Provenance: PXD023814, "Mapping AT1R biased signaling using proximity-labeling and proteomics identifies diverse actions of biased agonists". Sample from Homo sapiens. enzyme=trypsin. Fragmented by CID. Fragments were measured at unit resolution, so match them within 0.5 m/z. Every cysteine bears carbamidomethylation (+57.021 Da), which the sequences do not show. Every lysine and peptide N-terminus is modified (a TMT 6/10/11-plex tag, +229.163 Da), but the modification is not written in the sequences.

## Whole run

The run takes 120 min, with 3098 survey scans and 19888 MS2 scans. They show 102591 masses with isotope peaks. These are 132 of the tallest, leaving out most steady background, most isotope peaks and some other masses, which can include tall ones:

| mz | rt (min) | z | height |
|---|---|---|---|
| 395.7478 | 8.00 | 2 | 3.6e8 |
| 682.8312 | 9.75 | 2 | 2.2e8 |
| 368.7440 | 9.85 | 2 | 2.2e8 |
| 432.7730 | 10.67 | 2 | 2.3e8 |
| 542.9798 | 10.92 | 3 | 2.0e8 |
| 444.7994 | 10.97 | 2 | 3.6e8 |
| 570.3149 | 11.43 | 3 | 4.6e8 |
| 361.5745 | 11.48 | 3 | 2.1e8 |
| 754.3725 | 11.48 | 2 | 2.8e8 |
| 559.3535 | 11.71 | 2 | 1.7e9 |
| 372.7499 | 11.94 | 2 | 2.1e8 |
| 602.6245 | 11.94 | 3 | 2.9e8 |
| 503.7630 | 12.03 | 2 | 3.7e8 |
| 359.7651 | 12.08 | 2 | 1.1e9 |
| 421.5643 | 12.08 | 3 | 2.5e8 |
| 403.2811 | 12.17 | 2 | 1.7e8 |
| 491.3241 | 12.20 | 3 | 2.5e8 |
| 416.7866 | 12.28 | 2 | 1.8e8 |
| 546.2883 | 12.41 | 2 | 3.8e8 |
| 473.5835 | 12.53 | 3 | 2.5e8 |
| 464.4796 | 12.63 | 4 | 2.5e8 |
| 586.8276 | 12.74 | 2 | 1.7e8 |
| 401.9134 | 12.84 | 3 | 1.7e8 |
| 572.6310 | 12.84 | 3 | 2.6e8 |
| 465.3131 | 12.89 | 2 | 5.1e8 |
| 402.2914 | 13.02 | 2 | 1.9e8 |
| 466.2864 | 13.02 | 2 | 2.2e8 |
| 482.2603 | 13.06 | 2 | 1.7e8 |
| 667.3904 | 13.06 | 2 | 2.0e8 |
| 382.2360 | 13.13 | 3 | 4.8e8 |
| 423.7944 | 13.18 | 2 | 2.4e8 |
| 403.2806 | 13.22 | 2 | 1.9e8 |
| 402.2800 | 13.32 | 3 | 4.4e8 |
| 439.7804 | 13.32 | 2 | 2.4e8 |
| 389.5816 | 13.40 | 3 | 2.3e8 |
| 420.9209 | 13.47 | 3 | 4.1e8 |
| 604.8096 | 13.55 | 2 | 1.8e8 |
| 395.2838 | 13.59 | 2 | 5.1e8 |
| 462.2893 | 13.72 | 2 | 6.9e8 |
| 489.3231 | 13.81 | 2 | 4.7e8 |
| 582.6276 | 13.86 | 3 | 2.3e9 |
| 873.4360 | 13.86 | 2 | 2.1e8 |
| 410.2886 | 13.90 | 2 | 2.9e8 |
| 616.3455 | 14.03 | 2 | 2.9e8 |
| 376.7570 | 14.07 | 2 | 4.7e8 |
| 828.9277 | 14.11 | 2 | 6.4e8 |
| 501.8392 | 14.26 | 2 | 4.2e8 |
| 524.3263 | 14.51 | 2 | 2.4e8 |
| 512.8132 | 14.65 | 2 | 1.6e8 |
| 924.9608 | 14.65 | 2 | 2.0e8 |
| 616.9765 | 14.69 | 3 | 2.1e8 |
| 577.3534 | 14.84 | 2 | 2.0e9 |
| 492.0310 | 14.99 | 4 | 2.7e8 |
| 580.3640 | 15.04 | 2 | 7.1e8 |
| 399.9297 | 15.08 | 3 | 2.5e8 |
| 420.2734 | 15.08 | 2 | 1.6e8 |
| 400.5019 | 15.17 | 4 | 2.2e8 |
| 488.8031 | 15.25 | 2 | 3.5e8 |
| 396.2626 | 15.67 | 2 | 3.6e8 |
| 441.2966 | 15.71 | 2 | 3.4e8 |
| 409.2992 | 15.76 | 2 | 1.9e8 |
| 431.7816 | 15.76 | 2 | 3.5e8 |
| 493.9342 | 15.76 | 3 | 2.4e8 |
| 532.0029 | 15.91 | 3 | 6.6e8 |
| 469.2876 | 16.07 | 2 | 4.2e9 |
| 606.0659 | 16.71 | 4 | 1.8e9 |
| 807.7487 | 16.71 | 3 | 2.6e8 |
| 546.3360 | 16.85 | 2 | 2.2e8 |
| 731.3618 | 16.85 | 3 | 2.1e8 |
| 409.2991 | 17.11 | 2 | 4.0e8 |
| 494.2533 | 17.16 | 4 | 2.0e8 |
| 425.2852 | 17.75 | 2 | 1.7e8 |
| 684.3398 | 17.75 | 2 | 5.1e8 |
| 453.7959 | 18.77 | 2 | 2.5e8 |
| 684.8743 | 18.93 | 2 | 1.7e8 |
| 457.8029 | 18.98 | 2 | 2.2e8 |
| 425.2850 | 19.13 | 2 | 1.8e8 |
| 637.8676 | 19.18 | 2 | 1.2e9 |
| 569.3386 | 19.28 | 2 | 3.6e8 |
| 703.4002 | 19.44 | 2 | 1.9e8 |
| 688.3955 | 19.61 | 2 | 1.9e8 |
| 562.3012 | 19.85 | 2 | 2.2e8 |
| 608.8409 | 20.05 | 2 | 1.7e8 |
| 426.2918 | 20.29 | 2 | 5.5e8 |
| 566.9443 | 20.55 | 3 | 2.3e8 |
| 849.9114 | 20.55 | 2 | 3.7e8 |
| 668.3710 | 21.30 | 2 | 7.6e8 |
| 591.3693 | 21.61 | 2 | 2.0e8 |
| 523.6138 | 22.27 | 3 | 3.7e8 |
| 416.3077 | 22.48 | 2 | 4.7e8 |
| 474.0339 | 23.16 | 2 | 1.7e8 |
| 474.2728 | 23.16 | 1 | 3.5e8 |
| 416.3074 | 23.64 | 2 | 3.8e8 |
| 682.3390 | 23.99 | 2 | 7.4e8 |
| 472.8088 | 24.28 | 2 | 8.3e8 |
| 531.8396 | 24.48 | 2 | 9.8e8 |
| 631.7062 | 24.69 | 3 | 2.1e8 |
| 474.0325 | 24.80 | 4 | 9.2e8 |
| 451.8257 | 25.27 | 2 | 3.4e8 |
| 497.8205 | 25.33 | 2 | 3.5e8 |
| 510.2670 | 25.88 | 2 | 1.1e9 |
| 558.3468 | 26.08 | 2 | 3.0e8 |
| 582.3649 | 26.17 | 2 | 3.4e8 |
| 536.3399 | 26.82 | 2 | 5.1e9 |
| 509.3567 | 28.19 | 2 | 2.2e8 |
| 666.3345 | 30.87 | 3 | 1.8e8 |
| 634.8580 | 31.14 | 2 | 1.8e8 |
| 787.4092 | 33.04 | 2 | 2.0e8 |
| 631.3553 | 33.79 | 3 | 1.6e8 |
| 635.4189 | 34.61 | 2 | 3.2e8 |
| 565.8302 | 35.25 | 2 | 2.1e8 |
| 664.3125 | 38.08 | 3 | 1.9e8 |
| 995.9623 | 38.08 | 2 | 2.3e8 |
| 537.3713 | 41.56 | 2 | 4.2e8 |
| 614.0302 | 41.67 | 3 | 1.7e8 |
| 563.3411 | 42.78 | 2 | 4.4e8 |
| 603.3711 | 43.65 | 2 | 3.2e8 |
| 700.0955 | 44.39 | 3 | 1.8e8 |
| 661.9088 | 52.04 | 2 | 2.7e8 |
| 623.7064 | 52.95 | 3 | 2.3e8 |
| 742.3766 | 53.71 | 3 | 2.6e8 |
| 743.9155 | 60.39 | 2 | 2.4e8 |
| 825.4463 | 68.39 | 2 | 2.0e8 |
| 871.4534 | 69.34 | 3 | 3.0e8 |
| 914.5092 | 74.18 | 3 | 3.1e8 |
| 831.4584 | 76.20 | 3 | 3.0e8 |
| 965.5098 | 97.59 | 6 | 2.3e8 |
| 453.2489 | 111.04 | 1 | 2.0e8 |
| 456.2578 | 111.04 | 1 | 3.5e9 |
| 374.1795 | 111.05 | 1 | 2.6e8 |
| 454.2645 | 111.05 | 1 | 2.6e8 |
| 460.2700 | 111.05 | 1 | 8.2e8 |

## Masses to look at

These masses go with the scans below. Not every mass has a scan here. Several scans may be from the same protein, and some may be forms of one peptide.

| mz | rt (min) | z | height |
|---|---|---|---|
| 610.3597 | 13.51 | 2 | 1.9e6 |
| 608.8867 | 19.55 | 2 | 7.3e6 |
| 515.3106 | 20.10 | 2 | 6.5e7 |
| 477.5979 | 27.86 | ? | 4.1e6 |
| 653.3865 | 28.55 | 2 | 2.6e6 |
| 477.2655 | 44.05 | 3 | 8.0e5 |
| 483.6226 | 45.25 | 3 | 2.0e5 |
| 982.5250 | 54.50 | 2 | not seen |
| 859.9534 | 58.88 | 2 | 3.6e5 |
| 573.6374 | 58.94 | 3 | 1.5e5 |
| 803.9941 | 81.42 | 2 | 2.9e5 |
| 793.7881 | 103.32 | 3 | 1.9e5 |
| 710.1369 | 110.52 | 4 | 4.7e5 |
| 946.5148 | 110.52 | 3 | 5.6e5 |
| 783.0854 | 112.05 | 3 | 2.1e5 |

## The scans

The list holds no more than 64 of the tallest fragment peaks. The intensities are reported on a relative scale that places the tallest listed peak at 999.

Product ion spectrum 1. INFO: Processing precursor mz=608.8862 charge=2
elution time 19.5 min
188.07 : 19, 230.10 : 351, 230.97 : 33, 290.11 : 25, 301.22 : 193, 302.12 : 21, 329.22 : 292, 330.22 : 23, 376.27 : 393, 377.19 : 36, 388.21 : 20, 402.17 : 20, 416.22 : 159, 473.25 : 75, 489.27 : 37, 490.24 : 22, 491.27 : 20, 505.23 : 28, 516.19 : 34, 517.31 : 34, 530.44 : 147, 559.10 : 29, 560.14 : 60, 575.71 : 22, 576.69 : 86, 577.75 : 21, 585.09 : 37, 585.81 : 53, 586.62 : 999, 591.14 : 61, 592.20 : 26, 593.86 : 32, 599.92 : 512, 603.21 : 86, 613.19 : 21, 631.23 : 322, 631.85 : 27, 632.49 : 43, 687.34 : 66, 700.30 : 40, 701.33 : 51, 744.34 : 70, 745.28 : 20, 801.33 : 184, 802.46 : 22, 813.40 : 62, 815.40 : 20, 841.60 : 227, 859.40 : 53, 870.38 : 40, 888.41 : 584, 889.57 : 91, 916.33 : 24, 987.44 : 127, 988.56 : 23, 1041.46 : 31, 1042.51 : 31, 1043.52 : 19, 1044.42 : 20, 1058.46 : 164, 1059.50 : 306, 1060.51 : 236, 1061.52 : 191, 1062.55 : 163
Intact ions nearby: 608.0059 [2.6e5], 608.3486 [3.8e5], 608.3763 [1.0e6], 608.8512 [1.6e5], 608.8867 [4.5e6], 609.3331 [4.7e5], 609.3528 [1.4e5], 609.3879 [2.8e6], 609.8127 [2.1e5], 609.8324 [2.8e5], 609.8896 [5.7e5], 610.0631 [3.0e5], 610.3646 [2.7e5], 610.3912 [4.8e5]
Suggested sequence: VSGGTPIK
Certainty: 0.99
Source protein: Gamma-adducin (ADD3, Q9UEY8)
Ion assignments: 586.62 -> y_3 | 888.41 -> y_7 | 599.92 -> prec-H2O^2 | 376.27 -> y_1 | 631.23 -> b_5 | 329.22 -> b_1 | 841.60 -> b_7 | 301.22 -> a_1 | 801.33 -> y_6 | 416.22 -> b_2 | 530.44 -> b_4 | 889.57 -> y_7 13C | 473.25 -> b_3 | 744.34 -> y_5 | 687.34 -> y_4 | 489.27 -> y_2 | 377.19 -> y_1 13C | 802.46 -> y_6 13C | 613.19 -> b_5-H2O | 745.28 -> y_5 13C | 388.21 -> a_2

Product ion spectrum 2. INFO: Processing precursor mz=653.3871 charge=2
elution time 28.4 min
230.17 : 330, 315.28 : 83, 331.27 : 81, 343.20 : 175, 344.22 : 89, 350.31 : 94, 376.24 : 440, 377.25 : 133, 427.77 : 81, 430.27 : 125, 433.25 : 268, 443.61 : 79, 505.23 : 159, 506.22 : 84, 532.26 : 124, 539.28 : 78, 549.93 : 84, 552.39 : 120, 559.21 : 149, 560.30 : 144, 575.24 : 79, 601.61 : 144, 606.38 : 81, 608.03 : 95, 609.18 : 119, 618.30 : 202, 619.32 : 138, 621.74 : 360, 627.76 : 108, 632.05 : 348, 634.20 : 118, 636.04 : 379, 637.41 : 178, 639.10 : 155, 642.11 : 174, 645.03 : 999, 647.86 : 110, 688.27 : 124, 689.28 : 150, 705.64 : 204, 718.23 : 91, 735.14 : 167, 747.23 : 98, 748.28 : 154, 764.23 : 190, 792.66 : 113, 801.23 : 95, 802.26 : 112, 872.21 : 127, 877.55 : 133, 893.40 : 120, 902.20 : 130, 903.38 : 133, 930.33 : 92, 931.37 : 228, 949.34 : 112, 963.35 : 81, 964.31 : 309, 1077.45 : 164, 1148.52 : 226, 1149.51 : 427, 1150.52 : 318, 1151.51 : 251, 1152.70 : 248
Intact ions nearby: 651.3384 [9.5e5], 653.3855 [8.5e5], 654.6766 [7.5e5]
Suggested sequence: LSEEIEK
Certainty: 0.95
Source protein: Liprin-alpha-4 (PPFIA4, O75335) (or a close relative)
Ion assignments: 376.24 -> y_1 | 618.30 -> y_3 | 343.20 -> b_1 | 505.23 -> y_2 | 559.21 -> b_3 | 377.25 -> y_1 13C | 430.27 -> b_2 | 688.27 -> b_4 | 747.23 -> y_4 | 801.23 -> b_5 | 930.33 -> b_6 | 315.28 -> a_1 | 963.35 -> y_6

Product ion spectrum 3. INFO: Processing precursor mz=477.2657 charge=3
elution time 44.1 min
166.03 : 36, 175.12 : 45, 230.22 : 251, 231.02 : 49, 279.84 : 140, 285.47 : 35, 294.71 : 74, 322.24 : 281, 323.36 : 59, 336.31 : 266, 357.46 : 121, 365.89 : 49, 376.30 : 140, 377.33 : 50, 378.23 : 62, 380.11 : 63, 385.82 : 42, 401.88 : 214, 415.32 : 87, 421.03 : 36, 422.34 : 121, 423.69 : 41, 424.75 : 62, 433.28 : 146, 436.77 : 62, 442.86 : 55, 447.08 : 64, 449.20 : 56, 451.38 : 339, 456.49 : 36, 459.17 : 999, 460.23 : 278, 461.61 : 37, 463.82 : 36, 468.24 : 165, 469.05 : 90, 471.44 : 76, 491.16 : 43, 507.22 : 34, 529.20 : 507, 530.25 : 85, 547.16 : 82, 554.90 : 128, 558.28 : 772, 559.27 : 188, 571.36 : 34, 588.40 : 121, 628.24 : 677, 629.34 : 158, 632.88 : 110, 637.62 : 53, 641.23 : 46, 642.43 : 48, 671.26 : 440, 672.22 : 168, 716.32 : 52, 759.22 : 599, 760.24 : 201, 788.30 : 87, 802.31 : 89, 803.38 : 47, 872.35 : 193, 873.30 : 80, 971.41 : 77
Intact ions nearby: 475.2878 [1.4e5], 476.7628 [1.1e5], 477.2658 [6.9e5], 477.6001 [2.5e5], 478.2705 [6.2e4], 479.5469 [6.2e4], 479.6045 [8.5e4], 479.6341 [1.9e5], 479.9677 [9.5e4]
Suggested sequence: PSDVMLVHFR
Certainty: 0.99
Source protein: Ataxin-2-like protein (ATXN2L, Q8WWM7)
Ion assignments: 459.17 -> y_3 | 558.28 -> y_4 | 628.24 -> b_4 or b_9^2 | 759.22 -> b_5 | 529.20 -> b_3 | 671.26 -> y_5 | 451.38 -> y_7^2 | 322.24 -> y_2 | 460.23 -> y_3 13C | 336.31 -> y_5^2 | 230.22 -> y_3^2 | 401.88 -> y_6^2 | 760.24 -> b_5 13C | 872.35 -> b_6 | 559.27 -> y_4 13C | 672.22 -> y_5 13C | 279.84 -> y_4^2 | 554.90 -> b_8^2 | 802.31 -> y_6 | 530.25 -> b_3 13C | 873.30 -> b_6 13C | 971.41 -> b_7 | 380.11 -> b_5^2 | 436.77 -> b_6^2 | 803.38 -> y_6 13C | 175.12 -> y_1

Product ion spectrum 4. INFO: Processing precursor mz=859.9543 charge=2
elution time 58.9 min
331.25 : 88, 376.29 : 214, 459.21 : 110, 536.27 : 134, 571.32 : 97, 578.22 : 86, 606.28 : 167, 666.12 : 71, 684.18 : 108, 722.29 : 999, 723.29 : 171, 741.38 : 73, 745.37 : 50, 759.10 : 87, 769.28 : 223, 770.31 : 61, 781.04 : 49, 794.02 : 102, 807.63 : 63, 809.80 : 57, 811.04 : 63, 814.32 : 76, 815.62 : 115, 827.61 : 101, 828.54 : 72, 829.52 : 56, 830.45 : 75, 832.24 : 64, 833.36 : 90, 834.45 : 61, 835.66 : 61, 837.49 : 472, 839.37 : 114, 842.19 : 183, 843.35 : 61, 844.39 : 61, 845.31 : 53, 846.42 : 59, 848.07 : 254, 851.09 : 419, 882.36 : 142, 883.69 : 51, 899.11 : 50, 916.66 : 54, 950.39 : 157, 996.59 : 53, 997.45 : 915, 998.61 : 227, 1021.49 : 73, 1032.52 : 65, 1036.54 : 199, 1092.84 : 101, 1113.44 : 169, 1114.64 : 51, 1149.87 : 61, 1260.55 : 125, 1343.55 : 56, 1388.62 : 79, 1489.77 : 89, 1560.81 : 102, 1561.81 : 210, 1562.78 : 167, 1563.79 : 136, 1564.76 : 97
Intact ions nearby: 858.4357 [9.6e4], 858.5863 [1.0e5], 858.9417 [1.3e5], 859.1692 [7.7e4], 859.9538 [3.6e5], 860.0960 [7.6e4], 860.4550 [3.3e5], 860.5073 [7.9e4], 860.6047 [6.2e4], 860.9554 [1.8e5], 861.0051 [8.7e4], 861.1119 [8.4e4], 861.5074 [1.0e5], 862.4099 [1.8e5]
Suggested sequence: TQFYIDWCK
Certainty: 0.99
Source protein: Epsilon-sarcoglycan (SGCE, O43556)
Ion assignments: 722.29 -> y_3 | 997.45 -> b_6 | 837.49 -> y_4 | 851.09 -> prec-H2O^2 | 998.61 -> b_6 13C | 769.28 -> b_4 | 376.29 -> y_1 | 723.29 -> y_3 13C | 1113.44 -> y_6 | 606.28 -> b_3 | 950.39 -> y_5 | 882.36 -> b_5 | 536.27 -> y_2 | 1260.55 -> y_7 | 459.21 -> b_2 | 331.25 -> b_1 | 578.22 -> a_3 | 1388.62 -> y_8 | 741.38 -> a_4 | 770.31 -> b_4 13C | 1343.55 -> b_8

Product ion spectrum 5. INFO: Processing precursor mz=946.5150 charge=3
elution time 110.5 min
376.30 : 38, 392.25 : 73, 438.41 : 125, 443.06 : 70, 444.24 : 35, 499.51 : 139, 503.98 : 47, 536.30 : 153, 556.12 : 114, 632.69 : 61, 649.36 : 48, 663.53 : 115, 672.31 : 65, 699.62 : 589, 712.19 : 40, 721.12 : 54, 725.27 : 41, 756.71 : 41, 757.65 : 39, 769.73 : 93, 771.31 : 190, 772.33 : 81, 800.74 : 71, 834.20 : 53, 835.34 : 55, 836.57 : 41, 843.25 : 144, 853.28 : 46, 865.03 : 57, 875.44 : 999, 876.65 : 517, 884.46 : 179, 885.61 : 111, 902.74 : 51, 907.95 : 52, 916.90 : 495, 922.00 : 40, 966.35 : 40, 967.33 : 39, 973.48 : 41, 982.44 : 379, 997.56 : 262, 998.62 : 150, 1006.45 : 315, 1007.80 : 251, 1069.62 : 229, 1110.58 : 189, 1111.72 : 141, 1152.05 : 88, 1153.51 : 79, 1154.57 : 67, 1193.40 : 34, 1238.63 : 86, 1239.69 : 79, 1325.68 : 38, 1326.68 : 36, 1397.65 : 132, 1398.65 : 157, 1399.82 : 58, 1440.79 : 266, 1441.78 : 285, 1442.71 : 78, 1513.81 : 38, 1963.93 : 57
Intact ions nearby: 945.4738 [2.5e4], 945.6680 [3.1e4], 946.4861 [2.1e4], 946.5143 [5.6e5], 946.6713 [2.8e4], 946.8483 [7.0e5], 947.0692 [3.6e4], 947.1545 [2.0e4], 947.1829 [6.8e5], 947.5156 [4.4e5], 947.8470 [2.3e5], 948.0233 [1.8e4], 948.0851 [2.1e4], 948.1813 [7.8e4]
Suggested sequence: EELAVLLLQSDPFFMPEICK
Certainty: 0.99
Source protein: Zinc finger CCCH-type antiviral protein 1 (ZC3HAV1, Q7Z2W4)
Ion assignments: 875.44 -> y_5 | 699.62 -> y_9^2 | 916.90 -> b_14^2 | 982.44 -> b_15^2 | 1006.45 -> y_6 | 1441.78 -> b_11 13C | 1440.79 -> b_11 | 997.56 -> b_7 | 771.31 -> b_5 | 1110.58 -> b_8 | 884.46 -> b_6 | 536.30 -> y_2 | 998.62 -> b_7 13C | 843.25 -> b_13^2 | 1111.72 -> b_8 13C | 499.51 -> b_7^2 | 1397.65 -> y_9 | 438.41 -> y_5^2 | 663.53 -> b_10^2 | 885.61 -> b_6 13C | 769.73 -> b_12^2 | 1152.05 -> b_18^2 | 1238.63 -> b_9 | 772.33 -> b_5 13C | 1239.69 -> b_9 13C | 1153.51 -> y_7 | 1154.57 -> y_7 13C | 672.31 -> b_4 | 721.12 -> b_11^2 | 649.36 -> y_3 | 756.71 -> y_10^2 | 376.30 -> y_1 | 1325.68 -> b_10 | 1326.68 -> b_10 13C

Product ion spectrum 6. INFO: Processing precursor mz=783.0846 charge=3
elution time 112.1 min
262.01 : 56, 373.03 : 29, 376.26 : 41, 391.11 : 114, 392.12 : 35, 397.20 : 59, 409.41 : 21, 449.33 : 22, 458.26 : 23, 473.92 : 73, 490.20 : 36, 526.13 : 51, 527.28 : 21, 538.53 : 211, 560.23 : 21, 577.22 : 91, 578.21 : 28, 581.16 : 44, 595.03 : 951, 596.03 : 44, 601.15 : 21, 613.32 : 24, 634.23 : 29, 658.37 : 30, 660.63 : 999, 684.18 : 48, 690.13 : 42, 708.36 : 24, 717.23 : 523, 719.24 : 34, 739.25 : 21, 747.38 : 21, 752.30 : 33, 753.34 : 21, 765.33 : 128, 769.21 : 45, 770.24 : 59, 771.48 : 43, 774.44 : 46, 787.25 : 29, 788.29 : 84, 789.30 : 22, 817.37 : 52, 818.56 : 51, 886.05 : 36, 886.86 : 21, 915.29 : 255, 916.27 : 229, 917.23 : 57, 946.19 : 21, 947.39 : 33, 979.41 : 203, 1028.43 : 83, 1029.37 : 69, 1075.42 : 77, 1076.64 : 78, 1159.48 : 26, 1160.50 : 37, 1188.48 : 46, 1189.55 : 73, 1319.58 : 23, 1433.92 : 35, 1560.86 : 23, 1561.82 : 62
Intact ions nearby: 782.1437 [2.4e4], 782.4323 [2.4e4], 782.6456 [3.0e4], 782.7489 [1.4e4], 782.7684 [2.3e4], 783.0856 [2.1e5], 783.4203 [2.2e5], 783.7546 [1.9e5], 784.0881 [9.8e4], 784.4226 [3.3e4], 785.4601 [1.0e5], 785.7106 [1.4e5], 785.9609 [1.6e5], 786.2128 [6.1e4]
Suggested sequence: LFPMVEEIMLQPLWESR
Certainty: 0.90
Source protein: High affinity cGMP-specific 3',5'-cyclic phosphodiesterase 9A (PDE9A, O76083)
Ion assignments: 660.63 -> b_9^2 | 595.03 -> b_8^2 | 717.23 -> b_10^2 | 915.29 -> y_7 | 538.53 -> b_7^2 | 979.41 -> b_14^2 | 391.11 -> y_3 | 577.22 -> y_4 | 1028.43 -> y_8 | 1075.42 -> b_7 | 1029.37 -> y_8 13C | 770.24 -> y_6-NH3 | 262.01 -> y_2 | 817.37 -> b_5 | 1188.48 -> b_8 | 769.21 -> y_6-H2O | 490.20 -> b_2 | 886.05 -> b_13^2 | 392.12 -> y_3 13C | 373.03 -> y_3-H2O | 787.25 -> y_6 | 578.21 -> y_4 13C | 1159.48 -> y_9 | 1319.58 -> b_9 | 458.26 -> y_7^2 | 1560.86 -> b_11 | 560.23 -> y_4-NH3

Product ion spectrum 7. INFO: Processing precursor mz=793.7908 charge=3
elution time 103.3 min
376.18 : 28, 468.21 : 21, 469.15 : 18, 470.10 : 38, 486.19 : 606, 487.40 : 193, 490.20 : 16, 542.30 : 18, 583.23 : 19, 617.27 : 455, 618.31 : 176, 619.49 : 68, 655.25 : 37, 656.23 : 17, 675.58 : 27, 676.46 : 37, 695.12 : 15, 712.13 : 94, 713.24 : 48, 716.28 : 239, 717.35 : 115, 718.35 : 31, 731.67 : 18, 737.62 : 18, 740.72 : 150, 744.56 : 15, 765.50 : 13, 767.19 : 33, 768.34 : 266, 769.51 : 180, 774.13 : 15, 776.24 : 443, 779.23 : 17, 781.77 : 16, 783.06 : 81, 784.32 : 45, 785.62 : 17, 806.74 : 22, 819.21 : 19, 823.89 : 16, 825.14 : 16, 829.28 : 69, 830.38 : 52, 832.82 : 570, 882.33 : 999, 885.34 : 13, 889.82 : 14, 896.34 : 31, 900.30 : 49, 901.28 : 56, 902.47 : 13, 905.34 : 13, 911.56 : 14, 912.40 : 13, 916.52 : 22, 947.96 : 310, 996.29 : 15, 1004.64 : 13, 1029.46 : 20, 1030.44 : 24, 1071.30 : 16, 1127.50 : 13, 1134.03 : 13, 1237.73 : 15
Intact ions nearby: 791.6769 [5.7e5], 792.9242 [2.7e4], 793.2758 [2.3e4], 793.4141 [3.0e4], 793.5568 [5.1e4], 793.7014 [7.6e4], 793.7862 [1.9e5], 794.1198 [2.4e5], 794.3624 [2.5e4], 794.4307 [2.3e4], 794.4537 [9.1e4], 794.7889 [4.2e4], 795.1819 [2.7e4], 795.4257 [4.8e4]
Suggested sequence: IAQLLPQEDLEALVMPTLR
Certainty: 0.99
Source protein: Serine/threonine-protein phosphatase 2A 65 kDa regulatory subunit A alpha isoform (PPP2R1A, P30153)
Ion assignments: 882.33 -> b_14^2 | 486.19 -> y_4 | 832.82 -> b_13^2 | 617.27 -> y_5 | 776.24 -> b_12^2 | 947.96 -> b_15^2 | 768.34 -> b_5 | 716.28 -> y_6 | 618.31 -> y_5 13C | 740.72 -> b_11^2 | 717.35 -> y_6 13C | 829.28 -> y_7 | 900.30 -> y_8 | 655.25 -> b_4 | 806.74 -> y_14^2 | 468.21 -> y_4-H2O | 1029.46 -> y_9 | 656.23 -> b_4 13C

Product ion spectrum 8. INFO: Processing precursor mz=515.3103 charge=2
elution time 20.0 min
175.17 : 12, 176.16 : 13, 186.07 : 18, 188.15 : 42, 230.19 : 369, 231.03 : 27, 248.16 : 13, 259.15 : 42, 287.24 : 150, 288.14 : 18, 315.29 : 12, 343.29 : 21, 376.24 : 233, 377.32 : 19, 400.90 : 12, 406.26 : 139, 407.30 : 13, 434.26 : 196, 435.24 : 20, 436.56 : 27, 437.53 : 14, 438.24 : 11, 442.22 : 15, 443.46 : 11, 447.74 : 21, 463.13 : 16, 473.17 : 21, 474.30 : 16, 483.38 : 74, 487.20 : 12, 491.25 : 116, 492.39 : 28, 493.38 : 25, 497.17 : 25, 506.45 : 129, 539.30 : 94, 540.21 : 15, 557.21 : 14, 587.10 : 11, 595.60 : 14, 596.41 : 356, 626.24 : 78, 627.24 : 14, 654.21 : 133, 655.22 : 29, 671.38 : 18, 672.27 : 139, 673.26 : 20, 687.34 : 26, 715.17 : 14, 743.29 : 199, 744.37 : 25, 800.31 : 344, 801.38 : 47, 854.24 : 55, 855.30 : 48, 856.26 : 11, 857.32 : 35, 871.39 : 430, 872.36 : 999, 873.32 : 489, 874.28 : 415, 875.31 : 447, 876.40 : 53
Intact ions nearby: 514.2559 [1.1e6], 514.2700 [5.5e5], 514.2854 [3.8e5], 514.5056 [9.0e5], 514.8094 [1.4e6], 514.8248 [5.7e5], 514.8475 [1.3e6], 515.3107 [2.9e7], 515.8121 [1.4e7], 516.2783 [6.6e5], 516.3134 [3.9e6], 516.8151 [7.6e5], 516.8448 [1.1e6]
Suggested sequence: GRGGGGAIR
Certainty: 0.65
Next best: something else 0.35
Source protein: NF-kappa-B inhibitor epsilon (NFKBIE, O00221), if the peptide is right
Ion assignments: 743.29 -> y_8 | 287.24 -> b_1 | 654.21 -> b_6-NH3 | 506.45 -> prec-H2O^2 | 539.30 -> b_4-H2O | 483.38 -> b_3-NH3 | 259.15 -> a_1 | 655.22 -> b_6-NH3 13C | 744.37 -> y_8 13C | 473.17 -> y_5

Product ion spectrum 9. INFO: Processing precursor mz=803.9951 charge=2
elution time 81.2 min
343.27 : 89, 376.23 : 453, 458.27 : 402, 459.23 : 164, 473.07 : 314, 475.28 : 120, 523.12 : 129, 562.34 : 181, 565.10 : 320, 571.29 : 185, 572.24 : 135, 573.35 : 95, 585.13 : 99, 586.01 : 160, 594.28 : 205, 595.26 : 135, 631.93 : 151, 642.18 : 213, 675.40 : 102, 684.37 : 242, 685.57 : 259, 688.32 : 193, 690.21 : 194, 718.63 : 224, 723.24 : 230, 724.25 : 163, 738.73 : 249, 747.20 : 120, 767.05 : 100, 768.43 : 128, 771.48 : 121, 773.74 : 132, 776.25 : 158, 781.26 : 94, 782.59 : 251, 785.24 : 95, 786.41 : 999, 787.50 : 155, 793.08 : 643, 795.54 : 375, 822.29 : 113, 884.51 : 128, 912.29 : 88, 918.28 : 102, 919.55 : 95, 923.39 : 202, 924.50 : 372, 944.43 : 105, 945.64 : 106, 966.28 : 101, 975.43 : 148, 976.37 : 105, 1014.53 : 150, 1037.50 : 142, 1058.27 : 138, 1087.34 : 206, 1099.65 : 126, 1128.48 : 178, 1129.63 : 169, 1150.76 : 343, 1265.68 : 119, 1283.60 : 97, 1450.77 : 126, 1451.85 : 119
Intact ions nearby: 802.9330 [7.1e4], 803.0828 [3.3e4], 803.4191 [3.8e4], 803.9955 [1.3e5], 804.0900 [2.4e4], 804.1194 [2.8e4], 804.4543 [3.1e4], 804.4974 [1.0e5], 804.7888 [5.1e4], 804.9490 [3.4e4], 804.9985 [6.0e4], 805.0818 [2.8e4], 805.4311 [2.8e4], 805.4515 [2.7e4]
Suggested sequence: LDLITVEAFK
Certainty: 0.99
Source protein: Proteasome assembly chaperone 1 (PSMG1, O95456)
Ion assignments: 376.23 -> y_1 | 458.27 -> b_2 | 684.37 -> b_4 | 723.24 -> y_4 | 594.28 -> y_3 | 923.39 -> y_6 | 571.29 -> b_3 | 459.23 -> b_2 13C | 523.12 -> y_2 | 884.51 -> b_6 | 822.29 -> y_5 | 343.27 -> b_1

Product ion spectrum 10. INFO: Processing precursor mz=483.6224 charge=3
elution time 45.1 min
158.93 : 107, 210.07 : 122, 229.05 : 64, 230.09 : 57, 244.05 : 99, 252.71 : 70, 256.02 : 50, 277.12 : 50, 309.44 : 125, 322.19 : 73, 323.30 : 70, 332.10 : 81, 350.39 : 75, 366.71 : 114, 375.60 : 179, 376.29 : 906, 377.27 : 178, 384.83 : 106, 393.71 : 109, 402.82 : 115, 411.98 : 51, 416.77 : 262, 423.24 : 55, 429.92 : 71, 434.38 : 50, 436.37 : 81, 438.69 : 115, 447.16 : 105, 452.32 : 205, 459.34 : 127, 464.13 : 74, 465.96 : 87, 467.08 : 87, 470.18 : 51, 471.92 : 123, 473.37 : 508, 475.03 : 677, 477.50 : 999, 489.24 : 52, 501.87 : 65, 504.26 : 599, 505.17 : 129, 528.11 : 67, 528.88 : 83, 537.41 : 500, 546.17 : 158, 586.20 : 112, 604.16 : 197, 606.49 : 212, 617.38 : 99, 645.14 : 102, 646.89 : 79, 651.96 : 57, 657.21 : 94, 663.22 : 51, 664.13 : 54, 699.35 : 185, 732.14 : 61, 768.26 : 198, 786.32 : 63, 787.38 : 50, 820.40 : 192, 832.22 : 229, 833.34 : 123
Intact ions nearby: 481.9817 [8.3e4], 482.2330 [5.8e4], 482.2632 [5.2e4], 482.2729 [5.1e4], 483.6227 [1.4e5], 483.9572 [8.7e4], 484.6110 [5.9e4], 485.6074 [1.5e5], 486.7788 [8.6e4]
Suggested sequence: NLM(ox)IDIQK
Certainty: 0.75
Next best: DAAVISWTK 0.15; something else 0.10
The evidence is split between these peptides.
Source protein: Cell adhesion molecule 1 (CADM1, Q9BY67), if the peptide is right
Ion assignments, taking the likeliest candidate: 477.50 -> prec-H2O^3 | 376.29 -> y_1 | 504.26 -> y_2 | 473.37 -> b_6^2 | 537.41 -> b_7^2 | 416.77 -> b_5^2 | 832.22 -> b_5 | 604.16 -> b_3 | 699.35 -> b_4-H2O | 377.27 -> y_1 13C | 505.17 -> y_2 13C | 833.34 -> b_5 13C | 366.71 -> y_4^2 | 586.20 -> b_3-H2O | 617.38 -> y_3 | 464.13 -> b_6-H2O^2 | 252.71 -> y_2^2 | 423.24 -> y_5^2

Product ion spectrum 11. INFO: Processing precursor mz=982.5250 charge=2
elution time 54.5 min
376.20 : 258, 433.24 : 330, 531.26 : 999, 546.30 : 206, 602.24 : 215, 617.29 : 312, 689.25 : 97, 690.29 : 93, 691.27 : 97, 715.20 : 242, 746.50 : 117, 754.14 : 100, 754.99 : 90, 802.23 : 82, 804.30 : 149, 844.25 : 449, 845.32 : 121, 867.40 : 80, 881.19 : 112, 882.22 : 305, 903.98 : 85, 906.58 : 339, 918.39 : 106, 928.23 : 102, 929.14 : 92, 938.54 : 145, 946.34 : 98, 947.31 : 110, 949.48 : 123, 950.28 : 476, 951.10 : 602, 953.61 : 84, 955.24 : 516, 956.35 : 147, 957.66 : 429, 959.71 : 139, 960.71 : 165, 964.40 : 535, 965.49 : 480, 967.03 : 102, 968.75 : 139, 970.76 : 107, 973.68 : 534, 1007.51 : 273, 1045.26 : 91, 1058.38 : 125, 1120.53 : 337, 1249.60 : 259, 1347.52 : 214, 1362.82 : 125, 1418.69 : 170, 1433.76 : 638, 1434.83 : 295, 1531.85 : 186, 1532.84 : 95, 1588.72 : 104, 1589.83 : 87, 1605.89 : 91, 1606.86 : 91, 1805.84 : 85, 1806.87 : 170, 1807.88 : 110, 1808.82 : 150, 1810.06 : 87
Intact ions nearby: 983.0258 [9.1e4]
Suggested sequence: EGDALELTCEAIGK
Certainty: 0.99
Source protein: Cell adhesion molecule 1 (CADM1, Q9BY67)
Ion assignments: 531.26 -> b_3 | 1433.76 -> y_11 | 973.68 -> prec-H2O^2 | 844.25 -> b_6 | 906.58 -> y_6 | 1120.53 -> y_8 | 433.24 -> y_2 | 617.29 -> y_4 | 1434.83 -> y_11 13C | 1007.51 -> y_7 | 1249.60 -> y_9 | 376.20 -> y_1 | 715.20 -> b_5 | 602.24 -> b_4 | 1347.52 -> b_10 | 546.30 -> y_3 | 1418.69 -> b_11 | 1362.82 -> y_10 | 1058.38 -> b_8 | 845.32 -> b_6 13C | 746.50 -> y_5 | 1588.72 -> b_13 | 1606.86 -> y_13 13C | 1605.89 -> y_13 | 1589.83 -> b_13 13C

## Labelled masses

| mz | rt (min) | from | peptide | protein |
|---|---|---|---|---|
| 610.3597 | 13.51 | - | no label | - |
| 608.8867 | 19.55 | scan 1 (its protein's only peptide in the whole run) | VSGGTPIK | ADD3 (rests on one peptide) |
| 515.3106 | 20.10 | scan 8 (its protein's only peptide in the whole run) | GRGGGGAIR (uncertain) | NFKBIE, if the peptide is right (rests on one peptide) |
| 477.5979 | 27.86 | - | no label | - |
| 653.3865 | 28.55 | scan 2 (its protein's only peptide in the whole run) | LSEEIEK | PPFIA4 (or a close relative) (rests on one peptide) |
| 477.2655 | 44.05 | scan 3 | PSDVMLVHFR | ATXN2L |
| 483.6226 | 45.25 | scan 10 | NLM(ox)IDIQK (uncertain) | CADM1, if the peptide is right |
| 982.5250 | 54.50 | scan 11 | EGDALELTCEAIGK | CADM1 |
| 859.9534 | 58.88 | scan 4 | TQFYIDWCK | SGCE |
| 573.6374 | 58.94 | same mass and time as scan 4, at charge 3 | TQFYIDWCK | SGCE |
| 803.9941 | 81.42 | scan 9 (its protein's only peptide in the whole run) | LDLITVEAFK | PSMG1 (rests on one peptide) |
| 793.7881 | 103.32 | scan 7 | IAQLLPQEDLEALVMPTLR | PPP2R1A |
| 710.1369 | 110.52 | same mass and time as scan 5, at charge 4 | EELAVLLLQSDPFFMPEICK | ZC3HAV1 |
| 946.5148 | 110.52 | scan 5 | EELAVLLLQSDPFFMPEICK | ZC3HAV1 |
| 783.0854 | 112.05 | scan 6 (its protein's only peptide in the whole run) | LFPMVEEIMLQPLWESR | PDE9A (rests on one peptide) |